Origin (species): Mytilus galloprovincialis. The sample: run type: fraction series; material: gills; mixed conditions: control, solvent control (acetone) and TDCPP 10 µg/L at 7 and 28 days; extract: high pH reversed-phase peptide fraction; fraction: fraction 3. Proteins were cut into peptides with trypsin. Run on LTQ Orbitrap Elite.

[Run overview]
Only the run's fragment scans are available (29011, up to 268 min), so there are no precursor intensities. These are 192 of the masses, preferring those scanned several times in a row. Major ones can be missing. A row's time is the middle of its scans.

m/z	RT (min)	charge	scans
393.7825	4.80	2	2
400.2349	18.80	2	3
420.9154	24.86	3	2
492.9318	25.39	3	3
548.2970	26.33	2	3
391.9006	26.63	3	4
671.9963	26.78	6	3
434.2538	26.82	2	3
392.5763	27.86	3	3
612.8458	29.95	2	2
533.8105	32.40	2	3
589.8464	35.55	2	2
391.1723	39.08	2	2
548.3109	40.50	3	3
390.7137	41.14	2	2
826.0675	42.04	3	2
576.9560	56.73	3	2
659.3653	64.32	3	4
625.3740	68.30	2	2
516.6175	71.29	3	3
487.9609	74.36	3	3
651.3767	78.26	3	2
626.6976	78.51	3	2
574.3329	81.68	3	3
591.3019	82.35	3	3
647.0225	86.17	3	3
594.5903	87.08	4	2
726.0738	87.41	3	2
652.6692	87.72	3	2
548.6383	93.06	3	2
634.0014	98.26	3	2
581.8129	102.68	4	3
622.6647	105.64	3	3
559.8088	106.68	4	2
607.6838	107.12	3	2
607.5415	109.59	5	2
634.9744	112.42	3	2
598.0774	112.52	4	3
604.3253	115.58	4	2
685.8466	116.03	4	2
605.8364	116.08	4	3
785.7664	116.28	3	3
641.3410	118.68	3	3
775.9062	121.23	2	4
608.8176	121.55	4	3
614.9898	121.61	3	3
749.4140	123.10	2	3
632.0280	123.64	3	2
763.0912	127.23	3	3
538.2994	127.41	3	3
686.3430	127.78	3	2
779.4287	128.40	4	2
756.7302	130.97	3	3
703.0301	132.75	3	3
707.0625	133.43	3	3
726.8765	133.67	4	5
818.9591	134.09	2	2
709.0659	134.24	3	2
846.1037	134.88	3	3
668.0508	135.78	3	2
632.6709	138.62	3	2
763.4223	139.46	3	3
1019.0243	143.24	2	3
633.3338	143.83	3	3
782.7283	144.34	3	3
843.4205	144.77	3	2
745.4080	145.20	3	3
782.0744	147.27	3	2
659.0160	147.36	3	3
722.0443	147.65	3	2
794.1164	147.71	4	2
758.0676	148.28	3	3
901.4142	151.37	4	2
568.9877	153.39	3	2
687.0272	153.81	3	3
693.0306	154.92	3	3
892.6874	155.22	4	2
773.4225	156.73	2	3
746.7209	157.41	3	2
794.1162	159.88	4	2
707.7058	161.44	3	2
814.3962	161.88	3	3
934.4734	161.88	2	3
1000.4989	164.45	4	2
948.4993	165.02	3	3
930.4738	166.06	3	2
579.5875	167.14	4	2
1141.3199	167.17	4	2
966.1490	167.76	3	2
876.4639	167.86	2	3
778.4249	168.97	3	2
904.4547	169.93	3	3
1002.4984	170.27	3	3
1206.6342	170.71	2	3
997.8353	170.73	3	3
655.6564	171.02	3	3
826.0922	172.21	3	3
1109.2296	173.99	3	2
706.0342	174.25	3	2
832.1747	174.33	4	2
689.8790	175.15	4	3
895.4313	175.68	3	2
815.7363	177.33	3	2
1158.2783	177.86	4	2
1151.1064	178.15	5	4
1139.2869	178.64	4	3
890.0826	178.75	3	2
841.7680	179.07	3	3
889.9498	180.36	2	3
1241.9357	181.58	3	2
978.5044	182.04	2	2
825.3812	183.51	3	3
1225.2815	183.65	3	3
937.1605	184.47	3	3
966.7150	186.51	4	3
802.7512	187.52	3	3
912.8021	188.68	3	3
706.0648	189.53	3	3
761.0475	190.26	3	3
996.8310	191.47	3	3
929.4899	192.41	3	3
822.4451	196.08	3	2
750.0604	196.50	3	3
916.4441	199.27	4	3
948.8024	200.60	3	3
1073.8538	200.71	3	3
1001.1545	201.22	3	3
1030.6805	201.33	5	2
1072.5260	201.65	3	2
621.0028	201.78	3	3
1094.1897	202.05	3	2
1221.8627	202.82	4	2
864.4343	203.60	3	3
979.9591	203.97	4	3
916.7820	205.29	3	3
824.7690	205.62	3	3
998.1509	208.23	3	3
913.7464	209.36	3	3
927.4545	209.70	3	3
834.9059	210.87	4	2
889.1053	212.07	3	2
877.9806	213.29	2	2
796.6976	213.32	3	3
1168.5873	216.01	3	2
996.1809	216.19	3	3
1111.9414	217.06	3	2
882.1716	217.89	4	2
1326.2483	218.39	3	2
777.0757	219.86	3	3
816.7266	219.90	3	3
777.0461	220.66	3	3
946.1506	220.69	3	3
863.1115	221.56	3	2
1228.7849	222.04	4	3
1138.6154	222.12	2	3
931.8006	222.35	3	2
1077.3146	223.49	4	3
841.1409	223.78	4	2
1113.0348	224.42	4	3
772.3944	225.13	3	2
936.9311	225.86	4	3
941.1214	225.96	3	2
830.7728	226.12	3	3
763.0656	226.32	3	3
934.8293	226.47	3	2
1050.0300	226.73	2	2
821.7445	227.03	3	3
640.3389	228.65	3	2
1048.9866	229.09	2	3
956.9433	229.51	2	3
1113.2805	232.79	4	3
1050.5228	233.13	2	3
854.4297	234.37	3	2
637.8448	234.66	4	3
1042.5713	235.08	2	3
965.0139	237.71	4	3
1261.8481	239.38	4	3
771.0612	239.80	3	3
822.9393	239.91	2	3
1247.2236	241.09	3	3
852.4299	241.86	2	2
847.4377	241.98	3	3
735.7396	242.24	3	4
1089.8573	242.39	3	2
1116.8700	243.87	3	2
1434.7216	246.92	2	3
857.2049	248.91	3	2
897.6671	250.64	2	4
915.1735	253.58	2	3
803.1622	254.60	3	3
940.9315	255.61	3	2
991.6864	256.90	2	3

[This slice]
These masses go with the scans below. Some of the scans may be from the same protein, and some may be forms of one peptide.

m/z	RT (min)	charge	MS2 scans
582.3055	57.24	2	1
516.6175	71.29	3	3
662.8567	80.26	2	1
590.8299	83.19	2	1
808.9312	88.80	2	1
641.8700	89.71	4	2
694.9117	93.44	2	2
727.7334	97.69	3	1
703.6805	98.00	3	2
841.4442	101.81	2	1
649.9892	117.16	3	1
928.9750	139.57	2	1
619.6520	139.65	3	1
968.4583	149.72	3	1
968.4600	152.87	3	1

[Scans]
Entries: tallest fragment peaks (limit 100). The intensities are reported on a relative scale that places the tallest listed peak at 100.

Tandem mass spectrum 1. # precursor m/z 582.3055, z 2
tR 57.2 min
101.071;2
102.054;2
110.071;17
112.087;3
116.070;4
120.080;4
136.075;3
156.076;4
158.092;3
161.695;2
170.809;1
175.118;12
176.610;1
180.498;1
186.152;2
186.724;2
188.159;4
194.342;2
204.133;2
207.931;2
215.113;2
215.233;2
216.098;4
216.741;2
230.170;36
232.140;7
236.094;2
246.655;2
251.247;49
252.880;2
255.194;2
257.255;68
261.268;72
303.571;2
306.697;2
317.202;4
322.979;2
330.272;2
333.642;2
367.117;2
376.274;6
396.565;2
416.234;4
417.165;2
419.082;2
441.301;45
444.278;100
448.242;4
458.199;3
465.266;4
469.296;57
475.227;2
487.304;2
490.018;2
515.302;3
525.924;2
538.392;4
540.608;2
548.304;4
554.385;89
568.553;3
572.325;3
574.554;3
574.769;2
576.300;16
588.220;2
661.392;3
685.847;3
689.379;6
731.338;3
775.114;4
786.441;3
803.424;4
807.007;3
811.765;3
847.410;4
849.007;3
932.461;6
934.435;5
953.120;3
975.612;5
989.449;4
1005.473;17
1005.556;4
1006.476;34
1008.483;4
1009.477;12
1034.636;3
Peptide call: (tmt)-SMQLNEGR
P(correct): 0.90
Close rivals: -
Assignments:
  230.170 cleaved tag
  576.300 b(3)+
  175.118 y(1)+
  232.140 y(2)+
  689.379 b(4)+
  932.461 b(6)+
  847.410 y(7)+
  317.202 b(1)+
  548.304 a(3)+
  448.242 b(2)+
  803.424 b(5)+
  112.087 imm(R-NH3)
  158.092 y(1)-NH3+
  458.199 y(4)-NH3+
  661.392 a(4)+
  475.227 y(4)+
  101.071 imm(Q)
  102.054 imm(E)
  215.113 y(2)-NH3+

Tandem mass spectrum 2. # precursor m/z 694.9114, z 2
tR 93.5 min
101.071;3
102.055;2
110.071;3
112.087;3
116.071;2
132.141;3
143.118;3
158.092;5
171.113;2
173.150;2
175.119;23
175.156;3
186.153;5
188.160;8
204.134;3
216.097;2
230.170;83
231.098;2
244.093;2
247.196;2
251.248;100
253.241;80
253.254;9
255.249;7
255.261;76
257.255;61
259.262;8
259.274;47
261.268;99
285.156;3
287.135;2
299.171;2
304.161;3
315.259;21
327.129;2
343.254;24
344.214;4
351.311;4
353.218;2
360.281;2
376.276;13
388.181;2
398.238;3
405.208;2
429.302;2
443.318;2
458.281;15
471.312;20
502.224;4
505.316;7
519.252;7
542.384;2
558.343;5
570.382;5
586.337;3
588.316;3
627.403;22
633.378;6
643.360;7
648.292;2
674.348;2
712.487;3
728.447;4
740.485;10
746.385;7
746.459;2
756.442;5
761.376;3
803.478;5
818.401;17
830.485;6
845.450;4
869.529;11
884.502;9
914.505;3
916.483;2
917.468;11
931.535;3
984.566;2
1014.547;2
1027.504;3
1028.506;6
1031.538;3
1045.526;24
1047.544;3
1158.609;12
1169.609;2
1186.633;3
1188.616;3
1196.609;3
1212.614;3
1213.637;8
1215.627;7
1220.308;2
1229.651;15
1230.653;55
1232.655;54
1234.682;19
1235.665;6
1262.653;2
Peptide call: (tmt)-LDQGLQEK(tmt)
P(correct): 0.90
Close rivals: -
Assignments:
  230.170 cleaved tag
  343.254 b(1)+
  315.259 a(1)+
  458.281 b(2)+
  376.276 y(1)+
  884.502 b(6)+
  643.360 b(4)+
  505.316 y(2)+
  633.378 y(3)+
  803.478 y(5)+
  558.343 a(3)+
  756.442 b(5)+
  728.447 y(4)-H2O+
  931.535 y(6)+
  586.337 b(3)+
  101.071 imm(Q)
  914.505 y(6)-NH3+
  102.055 imm(E)
  746.459 y(4)+

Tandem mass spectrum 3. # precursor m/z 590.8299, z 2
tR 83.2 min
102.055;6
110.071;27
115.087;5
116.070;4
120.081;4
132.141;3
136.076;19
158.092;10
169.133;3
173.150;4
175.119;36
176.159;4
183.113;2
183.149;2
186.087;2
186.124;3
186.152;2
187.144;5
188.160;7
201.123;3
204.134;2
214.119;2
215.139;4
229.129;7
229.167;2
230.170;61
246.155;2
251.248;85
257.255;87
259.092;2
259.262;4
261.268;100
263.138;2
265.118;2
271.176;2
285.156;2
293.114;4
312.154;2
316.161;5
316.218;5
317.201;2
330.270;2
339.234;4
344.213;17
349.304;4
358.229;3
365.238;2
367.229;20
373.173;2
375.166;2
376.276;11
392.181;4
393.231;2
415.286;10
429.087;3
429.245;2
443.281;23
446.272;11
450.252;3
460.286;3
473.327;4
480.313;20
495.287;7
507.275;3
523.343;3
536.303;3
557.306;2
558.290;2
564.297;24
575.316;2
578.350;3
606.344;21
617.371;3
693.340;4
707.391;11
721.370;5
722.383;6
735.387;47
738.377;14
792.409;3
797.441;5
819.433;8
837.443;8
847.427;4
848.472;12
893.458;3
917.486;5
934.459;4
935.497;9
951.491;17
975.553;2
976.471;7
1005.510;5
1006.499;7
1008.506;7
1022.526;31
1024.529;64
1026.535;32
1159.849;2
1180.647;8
Peptide call: (tmt)-NVYELSAR
P(correct): 0.99
Close rivals: -
Assignments:
  230.170 cleaved tag
  735.387 b(4)+
  175.119 y(1)+
  443.281 b(2)+
  606.344 b(3)+
  136.076 imm(Y)
  344.213 b(1)+
  738.377 y(6)+
  848.472 b(5)+
  446.272 y(4)+
  707.391 a(4)+
  158.092 y(1)-NH3+
  415.286 a(2)+
  935.497 b(6)+
  1180.647 p+
  837.443 y(7)+
  819.433 y(7)-H2O+
  229.129 y(2)-NH3+
  102.055 imm(E)
  917.486 b(6)-H2O+
  316.161 y(3)-NH3+
  316.218 a(1)+
  392.181 internal VYE
  578.350 a(3)+
  557.306 y(5)-H2O+
  246.155 y(2)+
  558.290 y(5)-NH3+
  429.245 y(4)-NH3+
  575.316 y(5)+

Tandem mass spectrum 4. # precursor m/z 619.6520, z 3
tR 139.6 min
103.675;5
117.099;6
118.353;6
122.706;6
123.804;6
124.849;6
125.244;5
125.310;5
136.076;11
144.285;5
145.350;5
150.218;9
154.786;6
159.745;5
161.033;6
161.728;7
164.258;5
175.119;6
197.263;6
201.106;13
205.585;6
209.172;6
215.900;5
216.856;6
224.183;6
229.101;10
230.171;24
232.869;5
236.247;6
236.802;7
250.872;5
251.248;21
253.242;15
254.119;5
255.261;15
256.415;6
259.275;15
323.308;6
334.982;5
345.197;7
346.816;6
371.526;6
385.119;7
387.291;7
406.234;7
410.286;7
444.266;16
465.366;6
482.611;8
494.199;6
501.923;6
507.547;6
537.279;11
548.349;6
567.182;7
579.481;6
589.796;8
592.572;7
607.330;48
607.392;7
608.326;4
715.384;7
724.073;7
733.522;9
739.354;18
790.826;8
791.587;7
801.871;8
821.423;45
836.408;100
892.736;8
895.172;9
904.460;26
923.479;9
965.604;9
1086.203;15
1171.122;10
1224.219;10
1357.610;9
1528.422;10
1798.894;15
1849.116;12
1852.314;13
Peptide call: (tmt)-DVYVDTVPMAYGAAR
P(correct): 0.99
Close rivals: -
Assignments:
  836.408 y(8)+
  607.330 b(3)+
  821.423 b(5)+
  904.460 b(6)-H2O+
  230.171 cleaved tag
  739.354 y(7)+
  444.266 b(2)+
  537.279 y(5)+
  136.076 imm(Y)
  345.197 b(1)+
  175.119 y(1)+

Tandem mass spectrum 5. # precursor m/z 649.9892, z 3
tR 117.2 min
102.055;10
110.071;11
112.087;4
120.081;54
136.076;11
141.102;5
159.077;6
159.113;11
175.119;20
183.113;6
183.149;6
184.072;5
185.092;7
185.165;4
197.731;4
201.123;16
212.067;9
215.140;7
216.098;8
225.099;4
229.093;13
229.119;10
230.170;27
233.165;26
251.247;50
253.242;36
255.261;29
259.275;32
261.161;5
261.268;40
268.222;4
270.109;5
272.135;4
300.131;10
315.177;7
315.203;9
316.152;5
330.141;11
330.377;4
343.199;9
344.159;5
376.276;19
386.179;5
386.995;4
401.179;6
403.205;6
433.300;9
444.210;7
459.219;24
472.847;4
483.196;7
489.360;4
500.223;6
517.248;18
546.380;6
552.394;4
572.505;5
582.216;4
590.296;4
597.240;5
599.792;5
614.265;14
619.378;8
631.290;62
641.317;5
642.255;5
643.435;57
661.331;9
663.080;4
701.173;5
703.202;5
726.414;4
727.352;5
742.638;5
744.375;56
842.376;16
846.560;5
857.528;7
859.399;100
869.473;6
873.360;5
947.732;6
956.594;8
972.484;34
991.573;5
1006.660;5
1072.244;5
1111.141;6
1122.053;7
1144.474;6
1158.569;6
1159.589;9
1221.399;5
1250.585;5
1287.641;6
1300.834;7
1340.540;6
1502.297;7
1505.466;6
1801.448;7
Peptide call: FITNNAESVIDINNNNR
P(correct): 0.99
Close rivals: -
Assignments:
  859.399 y(7)+
  631.290 y(5)+
  744.375 y(6)+
  120.081 imm(F)
  972.484 y(8)+
  233.165 a(2)+
  459.219 b(4)-NH3+
  175.119 y(1)+
  517.248 y(4)+
  842.376 y(7)-NH3+
  614.265 y(5)-NH3+
  330.141 internal TNN
  102.055 imm(E)
  300.131 internal NNA
  661.331 b(6)+
  1287.641 y(11)+
  1158.569 y(10)+
  401.179 internal TNNA
  500.223 y(4)-NH3+
  403.205 y(3)+
  386.179 y(3)-NH3+
  316.152 y(5)++
  261.161 b(2)+
  727.352 y(6)-NH3+
  112.087 imm(R-NH3)
  590.296 b(5)+
  272.135 y(2)-NH3+

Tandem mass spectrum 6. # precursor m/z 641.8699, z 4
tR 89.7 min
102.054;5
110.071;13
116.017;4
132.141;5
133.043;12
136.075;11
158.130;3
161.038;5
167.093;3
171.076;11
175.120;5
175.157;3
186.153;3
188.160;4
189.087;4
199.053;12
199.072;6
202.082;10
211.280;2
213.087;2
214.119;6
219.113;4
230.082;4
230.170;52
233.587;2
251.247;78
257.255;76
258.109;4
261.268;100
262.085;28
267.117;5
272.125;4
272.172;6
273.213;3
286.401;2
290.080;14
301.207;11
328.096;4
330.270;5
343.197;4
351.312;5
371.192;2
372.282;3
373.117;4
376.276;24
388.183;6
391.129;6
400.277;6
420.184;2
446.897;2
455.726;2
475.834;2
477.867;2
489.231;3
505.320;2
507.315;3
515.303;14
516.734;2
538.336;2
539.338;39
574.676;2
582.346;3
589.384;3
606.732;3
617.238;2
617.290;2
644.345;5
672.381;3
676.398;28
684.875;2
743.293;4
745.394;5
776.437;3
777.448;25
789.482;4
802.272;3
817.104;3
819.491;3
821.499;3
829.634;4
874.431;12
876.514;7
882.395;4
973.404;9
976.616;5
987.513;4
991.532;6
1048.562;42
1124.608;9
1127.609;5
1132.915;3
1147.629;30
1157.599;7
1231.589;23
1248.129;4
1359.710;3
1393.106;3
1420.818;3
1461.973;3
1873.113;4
Peptide call: (tmt)-AVDETEIEDK(tmt)GGEK(tmt)K(tmt)
P(correct): 0.90
Close rivals: -
Assignments:
  230.170 cleaved tag
  376.276 y(1)+
  1231.589 b(9)+
  515.303 b(3)+
  874.431 b(6)+
  301.207 b(1)+
  400.277 b(2)+
  102.054 imm(E)
  976.616 y(5)+
  745.394 b(5)+
  644.345 b(4)+
  789.482 y(8)++
  987.513 b(7)+
  273.213 a(1)+
  372.282 a(2)+

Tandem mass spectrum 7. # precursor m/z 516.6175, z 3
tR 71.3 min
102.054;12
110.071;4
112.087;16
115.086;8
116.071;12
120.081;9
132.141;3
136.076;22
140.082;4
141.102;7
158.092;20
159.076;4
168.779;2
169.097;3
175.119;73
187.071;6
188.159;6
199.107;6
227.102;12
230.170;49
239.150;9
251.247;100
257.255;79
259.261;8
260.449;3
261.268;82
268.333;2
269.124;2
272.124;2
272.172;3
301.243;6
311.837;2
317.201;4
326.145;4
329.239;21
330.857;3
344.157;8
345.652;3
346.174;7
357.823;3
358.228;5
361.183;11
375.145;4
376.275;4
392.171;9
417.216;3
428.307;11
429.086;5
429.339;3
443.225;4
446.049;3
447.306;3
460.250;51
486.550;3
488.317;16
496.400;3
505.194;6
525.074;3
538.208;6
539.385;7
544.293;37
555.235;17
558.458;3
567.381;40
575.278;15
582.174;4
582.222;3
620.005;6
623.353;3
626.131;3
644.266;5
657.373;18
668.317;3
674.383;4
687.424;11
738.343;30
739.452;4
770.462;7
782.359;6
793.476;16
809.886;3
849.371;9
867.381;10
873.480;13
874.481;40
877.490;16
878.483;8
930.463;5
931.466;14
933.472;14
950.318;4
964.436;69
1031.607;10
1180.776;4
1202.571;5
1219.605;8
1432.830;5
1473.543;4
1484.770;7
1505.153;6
Peptide call: (tmt)-VVRPEYDVGER
P(correct): 0.99
Close rivals: -
Assignments:
  175.119 y(1)+
  964.436 y(8)+
  460.250 y(4)+
  230.170 cleaved tag
  567.381 b(3)-NH3+
  738.343 y(6)+
  136.076 imm(Y)
  329.239 b(1)+
  158.092 y(1)-NH3+
  793.476 b(5)-NH3+
  112.087 imm(R-NH3)
  575.278 y(5)+
  102.054 imm(E)
  428.307 b(2)+
  361.183 y(3)+
  867.381 y(7)+
  849.371 y(7)-H2O+
  1219.605 y(10)+
  344.157 y(3)-NH3+
  505.194 internal PEYD
  301.243 a(1)+
  1202.571 y(10)-NH3+
  443.225 y(4)-NH3+
  272.124 internal DVG

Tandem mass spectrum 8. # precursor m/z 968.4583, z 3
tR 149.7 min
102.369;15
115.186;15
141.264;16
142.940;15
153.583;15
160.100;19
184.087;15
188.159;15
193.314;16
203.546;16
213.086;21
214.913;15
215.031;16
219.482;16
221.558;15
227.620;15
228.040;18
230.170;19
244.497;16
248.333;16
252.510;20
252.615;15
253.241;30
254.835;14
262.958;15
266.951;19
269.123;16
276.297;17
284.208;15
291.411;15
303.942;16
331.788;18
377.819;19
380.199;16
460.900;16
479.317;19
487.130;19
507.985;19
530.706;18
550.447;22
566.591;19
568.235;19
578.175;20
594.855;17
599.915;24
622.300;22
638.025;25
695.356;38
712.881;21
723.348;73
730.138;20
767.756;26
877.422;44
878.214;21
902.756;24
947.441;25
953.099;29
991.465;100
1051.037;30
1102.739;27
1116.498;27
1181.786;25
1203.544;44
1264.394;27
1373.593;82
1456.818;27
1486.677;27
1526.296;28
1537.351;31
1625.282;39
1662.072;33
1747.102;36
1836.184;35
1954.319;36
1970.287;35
Peptide call: (tmt)-YN(deam)GGTPGNPDLTITDFQTNNAGSYR
P(correct): 0.85
Close rivals: something else 0.15
Assignments:
  991.465 b(8)+
  1373.593 y(12)+
  723.348 b(5)+
  1203.544 b(10)+
  877.422 b(7)+
  695.356 a(5)+
  1486.677 y(13)+
  622.300 b(4)+
  230.170 cleaved tag
  269.123 internal PGN

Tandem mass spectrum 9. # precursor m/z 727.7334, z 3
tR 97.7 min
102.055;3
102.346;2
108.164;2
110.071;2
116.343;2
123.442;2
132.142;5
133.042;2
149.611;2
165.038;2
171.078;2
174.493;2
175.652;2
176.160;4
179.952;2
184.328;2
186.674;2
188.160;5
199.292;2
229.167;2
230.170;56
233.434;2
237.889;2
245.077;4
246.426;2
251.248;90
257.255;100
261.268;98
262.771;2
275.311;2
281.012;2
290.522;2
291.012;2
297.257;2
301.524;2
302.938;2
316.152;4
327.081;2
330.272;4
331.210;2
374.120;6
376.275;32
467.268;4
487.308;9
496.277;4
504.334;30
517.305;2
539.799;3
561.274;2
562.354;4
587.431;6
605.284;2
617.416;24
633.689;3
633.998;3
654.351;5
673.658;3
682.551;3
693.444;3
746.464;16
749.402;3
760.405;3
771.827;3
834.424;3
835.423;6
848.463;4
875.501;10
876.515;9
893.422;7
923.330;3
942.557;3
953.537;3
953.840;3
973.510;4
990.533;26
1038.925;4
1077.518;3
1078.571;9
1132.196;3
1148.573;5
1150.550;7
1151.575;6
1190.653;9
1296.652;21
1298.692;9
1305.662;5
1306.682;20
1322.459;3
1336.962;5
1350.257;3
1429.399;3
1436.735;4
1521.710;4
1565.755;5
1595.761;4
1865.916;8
Peptide call: (tmt)-K(tmt)SSDDSLDEELQK(tmt)
P(correct): 0.99
Close rivals: -
Assignments:
  230.170 cleaved tag
  376.275 y(1)+
  504.334 y(2)+
  990.533 y(6)+
  617.416 y(3)+
  1306.682 b(8)+
  746.464 y(4)+
  875.501 y(5)+
  876.515 b(4)+
  1190.653 y(8)+
  1078.571 b(6)+
  487.308 y(2)-NH3+
  587.431 b(1)+
  374.120 internal DEE
  1305.662 y(9)+
  973.510 y(6)-NH3+
  496.277 b(5)++
  316.152 internal DSL
  539.799 b(6)++
  102.055 imm(E)

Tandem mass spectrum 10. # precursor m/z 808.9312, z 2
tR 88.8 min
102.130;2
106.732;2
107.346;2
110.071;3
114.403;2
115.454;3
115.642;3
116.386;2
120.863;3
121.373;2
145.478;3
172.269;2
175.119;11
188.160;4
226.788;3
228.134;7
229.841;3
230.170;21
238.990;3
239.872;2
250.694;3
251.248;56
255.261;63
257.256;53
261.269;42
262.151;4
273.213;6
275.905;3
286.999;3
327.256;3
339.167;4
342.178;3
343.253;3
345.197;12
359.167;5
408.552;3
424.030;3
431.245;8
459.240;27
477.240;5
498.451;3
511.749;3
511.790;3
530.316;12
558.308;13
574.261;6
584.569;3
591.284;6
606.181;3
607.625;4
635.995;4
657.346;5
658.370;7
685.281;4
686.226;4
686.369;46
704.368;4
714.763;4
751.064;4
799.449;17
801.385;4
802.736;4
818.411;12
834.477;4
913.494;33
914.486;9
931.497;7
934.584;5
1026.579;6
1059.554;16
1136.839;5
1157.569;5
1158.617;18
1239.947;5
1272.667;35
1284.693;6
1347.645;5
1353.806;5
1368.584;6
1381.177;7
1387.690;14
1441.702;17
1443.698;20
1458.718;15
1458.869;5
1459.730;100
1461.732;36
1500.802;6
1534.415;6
Peptide call: (tmt)-DNVQLNINTNSR
P(correct): 0.99
Close rivals: -
Assignments:
  686.369 b(4)+
  1272.667 y(11)+
  913.494 b(6)+
  459.240 b(2)+
  230.170 cleaved tag
  1158.617 y(10)+
  799.449 b(5)+
  1059.554 y(9)+
  558.308 b(3)+
  818.411 y(7)+
  345.197 b(1)+
  530.316 a(3)+
  175.119 y(1)+
  431.245 a(2)+
  658.370 a(4)+
  931.497 y(8)+
  591.284 y(5)+
  574.261 y(5)-NH3+
  1026.579 b(7)+
  359.167 y(3)-NH3+
  477.240 y(4)+
  262.151 y(2)+
  704.368 y(6)+
  801.385 y(7)-NH3+
  342.178 internal NVQ

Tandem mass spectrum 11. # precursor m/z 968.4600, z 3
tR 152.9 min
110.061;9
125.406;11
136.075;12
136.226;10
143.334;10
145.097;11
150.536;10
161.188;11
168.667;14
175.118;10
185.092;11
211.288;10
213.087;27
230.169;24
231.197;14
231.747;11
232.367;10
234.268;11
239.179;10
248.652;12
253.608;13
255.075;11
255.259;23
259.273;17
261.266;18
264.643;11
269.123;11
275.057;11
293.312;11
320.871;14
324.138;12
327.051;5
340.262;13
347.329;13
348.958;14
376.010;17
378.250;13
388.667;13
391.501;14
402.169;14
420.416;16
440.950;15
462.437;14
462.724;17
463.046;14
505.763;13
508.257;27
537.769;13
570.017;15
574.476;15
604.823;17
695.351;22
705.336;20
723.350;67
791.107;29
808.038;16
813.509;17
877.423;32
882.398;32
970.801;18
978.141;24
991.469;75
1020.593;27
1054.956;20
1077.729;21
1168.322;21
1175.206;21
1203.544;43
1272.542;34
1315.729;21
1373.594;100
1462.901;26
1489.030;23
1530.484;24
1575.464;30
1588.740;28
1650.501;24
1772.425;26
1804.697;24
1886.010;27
Same precursor as scan 8, but 3 min later. The peaks in common include scan 8's b(5)+, b(7)+, b(8)+, b(10)+ and y(12)+.
Peptide call: (tmt)-YN(deam)GGTPGNPDLTITDFQTNNAGSYR
P(correct): 0.90
Close rivals: -
Assignments:
  1373.594 y(12)+
  991.469 b(8)+
  723.350 b(5)+
  1203.544 b(10)+
  1272.542 y(11)+
  877.423 b(7)+
  882.398 y(8)+
  508.257 b(2)+
  230.169 cleaved tag
  695.351 a(5)+
  705.336 b(5)-H2O+
  136.075 imm(Y)
  269.123 internal PGN
  175.118 y(1)+

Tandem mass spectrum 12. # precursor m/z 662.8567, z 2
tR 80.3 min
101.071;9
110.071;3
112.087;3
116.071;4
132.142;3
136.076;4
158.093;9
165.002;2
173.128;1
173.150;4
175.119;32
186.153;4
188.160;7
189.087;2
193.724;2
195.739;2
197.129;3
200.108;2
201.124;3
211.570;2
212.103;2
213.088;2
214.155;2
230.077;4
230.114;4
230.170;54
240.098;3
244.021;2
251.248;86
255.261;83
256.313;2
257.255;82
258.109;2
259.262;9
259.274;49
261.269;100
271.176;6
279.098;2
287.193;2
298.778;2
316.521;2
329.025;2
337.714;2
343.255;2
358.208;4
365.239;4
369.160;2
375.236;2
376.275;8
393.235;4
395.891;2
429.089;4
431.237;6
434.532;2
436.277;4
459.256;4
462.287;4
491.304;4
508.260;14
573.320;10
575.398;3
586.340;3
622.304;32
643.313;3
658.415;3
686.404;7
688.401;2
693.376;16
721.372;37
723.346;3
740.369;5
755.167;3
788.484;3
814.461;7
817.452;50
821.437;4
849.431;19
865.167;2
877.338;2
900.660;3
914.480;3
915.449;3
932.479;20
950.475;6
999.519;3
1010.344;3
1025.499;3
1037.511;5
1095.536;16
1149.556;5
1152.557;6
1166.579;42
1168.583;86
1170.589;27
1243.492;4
Peptide call: (tmt)-YDGGVQTSLR
P(correct): 0.99
Close rivals: -
Assignments:
  230.170 cleaved tag
  817.452 y(8)+
  721.372 b(5)+
  175.119 y(1)+
  622.304 b(4)+
  932.479 y(9)+
  849.431 b(6)+
  693.376 a(5)+
  508.260 b(2)+
  158.093 y(1)-NH3+
  101.071 imm(Q)
  950.475 b(7)+
  271.176 y(2)-NH3+
  1037.511 b(8)+
  393.235 b(1)+
  459.256 y(4)-NH3+
  821.437 a(6)+
  136.076 imm(Y)
  365.239 a(1)+
  230.077 internal DGG
  358.208 y(3)-NH3+
  112.087 imm(R-NH3)
  915.449 y(9)-NH3+
  375.236 y(3)+

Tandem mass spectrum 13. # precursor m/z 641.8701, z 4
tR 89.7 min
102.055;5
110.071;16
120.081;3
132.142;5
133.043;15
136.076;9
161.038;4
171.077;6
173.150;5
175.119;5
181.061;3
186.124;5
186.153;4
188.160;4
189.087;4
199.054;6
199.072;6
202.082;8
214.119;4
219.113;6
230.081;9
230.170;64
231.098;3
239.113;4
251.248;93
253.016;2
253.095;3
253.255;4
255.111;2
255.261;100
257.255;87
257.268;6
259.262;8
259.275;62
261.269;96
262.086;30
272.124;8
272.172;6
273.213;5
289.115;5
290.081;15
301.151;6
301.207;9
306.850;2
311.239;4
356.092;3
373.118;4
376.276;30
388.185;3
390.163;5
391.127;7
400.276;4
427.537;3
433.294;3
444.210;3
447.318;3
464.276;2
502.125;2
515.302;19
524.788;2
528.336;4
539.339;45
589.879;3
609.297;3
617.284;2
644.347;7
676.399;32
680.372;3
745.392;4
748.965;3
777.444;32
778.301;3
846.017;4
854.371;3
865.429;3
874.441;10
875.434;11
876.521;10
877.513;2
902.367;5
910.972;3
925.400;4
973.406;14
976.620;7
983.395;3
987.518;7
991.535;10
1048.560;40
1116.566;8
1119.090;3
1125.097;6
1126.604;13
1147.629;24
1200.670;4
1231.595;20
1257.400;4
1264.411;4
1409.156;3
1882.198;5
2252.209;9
The same precursor as scan 6 and at about the same time. Shared peaks include that scan's b(3)+, b(4)+, b(5)+, b(6)+, b(7)+, b(9)+, y(1)+ and y(5)+.
Peptide call: (tmt)-AVDETEIEDK(tmt)GGEK(tmt)K(tmt)
P(correct): 0.90
Close rivals: -
Assignments:
  230.170 cleaved tag
  376.276 y(1)+
  1231.595 b(9)+
  515.302 b(3)+
  874.441 b(6)+
  301.207 b(1)+
  1116.566 b(8)+
  644.347 b(4)+
  976.620 y(5)+
  987.518 b(7)+
  102.055 imm(E)
  273.213 a(1)+
  745.392 b(5)+
  400.276 b(2)+
  846.017 y(9)++

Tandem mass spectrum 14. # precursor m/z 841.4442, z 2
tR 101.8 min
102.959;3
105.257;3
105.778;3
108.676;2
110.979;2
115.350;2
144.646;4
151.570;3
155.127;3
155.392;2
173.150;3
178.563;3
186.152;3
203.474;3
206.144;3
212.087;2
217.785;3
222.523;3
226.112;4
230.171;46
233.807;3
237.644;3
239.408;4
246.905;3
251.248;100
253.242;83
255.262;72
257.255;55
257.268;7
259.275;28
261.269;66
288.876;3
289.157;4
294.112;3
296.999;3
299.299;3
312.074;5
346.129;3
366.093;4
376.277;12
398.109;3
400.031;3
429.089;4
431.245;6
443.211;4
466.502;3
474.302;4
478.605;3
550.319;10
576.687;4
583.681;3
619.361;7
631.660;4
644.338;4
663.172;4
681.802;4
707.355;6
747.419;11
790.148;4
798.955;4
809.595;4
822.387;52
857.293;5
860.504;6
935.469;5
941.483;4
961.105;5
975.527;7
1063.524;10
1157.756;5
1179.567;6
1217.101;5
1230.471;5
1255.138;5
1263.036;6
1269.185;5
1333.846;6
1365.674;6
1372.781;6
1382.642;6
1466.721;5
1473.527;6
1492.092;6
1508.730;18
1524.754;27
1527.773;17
Peptide call: (tmt)-SNFEDLQNEK(tmt)
P(correct): 0.99
Close rivals: -
Assignments:
  822.387 b(5)+
  230.171 cleaved tag
  376.277 y(1)+
  747.419 y(4)+
  550.319 a(3)+
  1063.524 b(7)+
  619.361 y(3)+
  975.527 y(6)+
  1365.674 y(9)+
  431.245 b(2)+
  860.504 y(5)+
  707.355 b(4)+
  935.469 b(6)+

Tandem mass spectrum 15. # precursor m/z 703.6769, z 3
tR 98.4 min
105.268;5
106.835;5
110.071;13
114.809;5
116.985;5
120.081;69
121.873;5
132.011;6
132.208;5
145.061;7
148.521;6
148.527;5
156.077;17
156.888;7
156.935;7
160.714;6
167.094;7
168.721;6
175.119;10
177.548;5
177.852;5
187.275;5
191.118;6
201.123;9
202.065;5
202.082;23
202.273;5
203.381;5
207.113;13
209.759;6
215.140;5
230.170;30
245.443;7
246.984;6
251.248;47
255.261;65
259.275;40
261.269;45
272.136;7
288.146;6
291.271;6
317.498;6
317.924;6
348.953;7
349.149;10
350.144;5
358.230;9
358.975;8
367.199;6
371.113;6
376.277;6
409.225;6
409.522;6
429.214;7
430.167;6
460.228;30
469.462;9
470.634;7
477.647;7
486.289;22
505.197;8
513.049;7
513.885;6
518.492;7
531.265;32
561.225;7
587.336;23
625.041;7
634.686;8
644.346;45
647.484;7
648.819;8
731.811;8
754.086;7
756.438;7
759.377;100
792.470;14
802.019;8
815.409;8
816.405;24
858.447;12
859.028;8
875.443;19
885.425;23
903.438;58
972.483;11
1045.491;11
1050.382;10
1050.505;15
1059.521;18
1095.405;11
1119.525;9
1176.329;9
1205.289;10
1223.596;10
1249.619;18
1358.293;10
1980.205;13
Peptide call: (tmt)-QQTN(deam)GGSFSNVDIAGNNR
P(correct): 0.95
Close rivals: -
Assignments:
  759.377 b(5)+
  120.081 imm(F)
  903.438 b(7)+
  644.346 y(6)+
  531.265 y(5)+
  460.228 y(4)+
  230.170 cleaved tag
  816.405 b(6)+
  885.425 b(7)-H2O+
  587.336 b(3)+
  202.082 internal GGS
  486.289 b(2)+
  875.443 a(7)+
  1059.521 y(10)+
  1050.505 b(8)+
  858.447 y(8)+
  972.483 y(9)+
  175.119 y(1)+
  349.149 internal FSN
  358.230 b(1)+
  1119.525 b(9)-H2O+
  272.136 y(2)-NH3+

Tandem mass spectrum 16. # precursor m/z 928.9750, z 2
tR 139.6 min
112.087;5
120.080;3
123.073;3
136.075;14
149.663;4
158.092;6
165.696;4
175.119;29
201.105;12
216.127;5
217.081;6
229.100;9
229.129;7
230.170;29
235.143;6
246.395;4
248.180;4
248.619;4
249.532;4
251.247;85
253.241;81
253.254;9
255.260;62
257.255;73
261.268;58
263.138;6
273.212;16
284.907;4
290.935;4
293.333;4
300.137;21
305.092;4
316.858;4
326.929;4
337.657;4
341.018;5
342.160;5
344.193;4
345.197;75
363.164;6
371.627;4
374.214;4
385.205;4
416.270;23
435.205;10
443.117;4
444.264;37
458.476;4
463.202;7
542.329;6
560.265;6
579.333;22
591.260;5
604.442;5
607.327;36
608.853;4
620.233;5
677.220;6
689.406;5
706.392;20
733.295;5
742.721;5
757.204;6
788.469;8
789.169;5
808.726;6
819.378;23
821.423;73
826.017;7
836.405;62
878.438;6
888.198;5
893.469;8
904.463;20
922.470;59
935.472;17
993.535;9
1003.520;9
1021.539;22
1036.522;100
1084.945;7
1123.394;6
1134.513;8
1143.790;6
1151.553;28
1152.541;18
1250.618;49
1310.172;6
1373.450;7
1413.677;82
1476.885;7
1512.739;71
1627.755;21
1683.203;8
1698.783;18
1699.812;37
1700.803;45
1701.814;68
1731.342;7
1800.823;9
Same neutral mass as scan 4, in a different charge state and at about the same time. Shared peaks include scan 4's b(1)+, b(2)+, b(3)+, b(5)+, y(1)+ and y(8)+.
Peptide call: (tmt)-DVYVDTVPMAYGAAR
P(correct): 0.99
Close rivals: -
Assignments:
  1036.522 y(10)+
  1413.677 y(13)+
  345.197 b(1)+
  821.423 b(5)+
  1512.739 y(14)+
  836.405 y(8)+
  922.470 b(6)+
  1250.618 y(12)+
  444.264 b(2)+
  607.327 b(3)+
  175.119 y(1)+
  230.170 cleaved tag
  1151.553 y(11)+
  819.378 y(8)-NH3+
  416.270 a(2)+
  1021.539 b(7)+
  579.333 a(3)+
  300.137 internal PMA
  904.463 b(6)-H2O+
  706.392 b(4)+
  935.472 y(9)+
  136.075 imm(Y)
  201.105 internal PM-CO
  1003.520 b(7)-H2O+
  229.100 internal PM
  1134.513 y(11)-NH3+
  229.129 y(2)-NH3+
  463.202 internal PMAY
  235.143 internal VY-CO
  217.081 internal DT
  263.138 internal VY
  158.092 y(1)-NH3+
  363.164 internal AYGA
  112.087 imm(R-NH3)
  591.260 internal PMAYGA
  374.214 y(4)+

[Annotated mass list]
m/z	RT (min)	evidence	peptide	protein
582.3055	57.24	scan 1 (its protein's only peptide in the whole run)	(tmt)-SMQLNEGR	Phosphoinositide phospholipase C (A0A8B6EKP0) (rests on one peptide)
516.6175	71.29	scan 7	(tmt)-VVRPEYDVGER	Hemicentin (A0A8B6GHQ6)
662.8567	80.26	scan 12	(tmt)-YDGGVQTSLR	Hemicentin (A0A8B6GHQ6)
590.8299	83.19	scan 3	(tmt)-NVYELSAR	Uncharacterized protein (A0A8B6ES39)
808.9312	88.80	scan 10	(tmt)-DNVQLNINTNSR	Hemicentin (A0A8B6GHQ6)
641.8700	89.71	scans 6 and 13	(tmt)-AVDETEIEDK(tmt)GGEK(tmt)K(tmt)	Uncharacterized protein (A0A8B6ES39)
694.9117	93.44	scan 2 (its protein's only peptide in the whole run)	(tmt)-LDQGLQEK(tmt)	Uncharacterized protein (A0A8B6EJH0) (rests on one peptide)
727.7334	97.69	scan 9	(tmt)-K(tmt)SSDDSLDEELQK(tmt)	Uncharacterized protein (A0A8B6ES39)
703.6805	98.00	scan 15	(tmt)-QQTN(deam)GGSFSNVDIAGNNR	Hemicentin (A0A8B6GHQ6)
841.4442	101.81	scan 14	(tmt)-SNFEDLQNEK(tmt)	Sperm microtubule inner protein 1 C-terminal domain-containing protein (A0A8B6G6D6)
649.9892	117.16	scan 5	FITNNAESVIDINNNNR	Hemicentin (A0A8B6GHQ6)
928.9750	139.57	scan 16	(tmt)-DVYVDTVPMAYGAAR	Hemicentin (A0A8B6GHQ6)
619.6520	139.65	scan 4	(tmt)-DVYVDTVPMAYGAAR	Hemicentin (A0A8B6GHQ6)
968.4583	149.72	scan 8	(tmt)-YN(deam)GGTPGNPDLTITDFQTNNAGSYR	Hemicentin (A0A8B6GHQ6)
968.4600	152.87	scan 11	(tmt)-YN(deam)GGTPGNPDLTITDFQTNNAGSYR	Hemicentin (A0A8B6GHQ6)

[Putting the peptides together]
- Scans 3, 6, 9 and 13: 3 peptides of Uncharacterized protein (MGAL_10B015569, A0A8B6ES39). These scans cover residues 279-299 and 332-346 of its 432 residues.
- Scans 4, 5, 7, 8, 10, 11, 12, 15 and 16: 7 peptides of Hemicentin (MGAL_10B052986, A0A8B6GHQ6). These scans cover residues 268-279, 806-830, 1205-1222, 2128-2137, 3438-3454, 3950-3964 and 3976-3986 of its 4073 residues.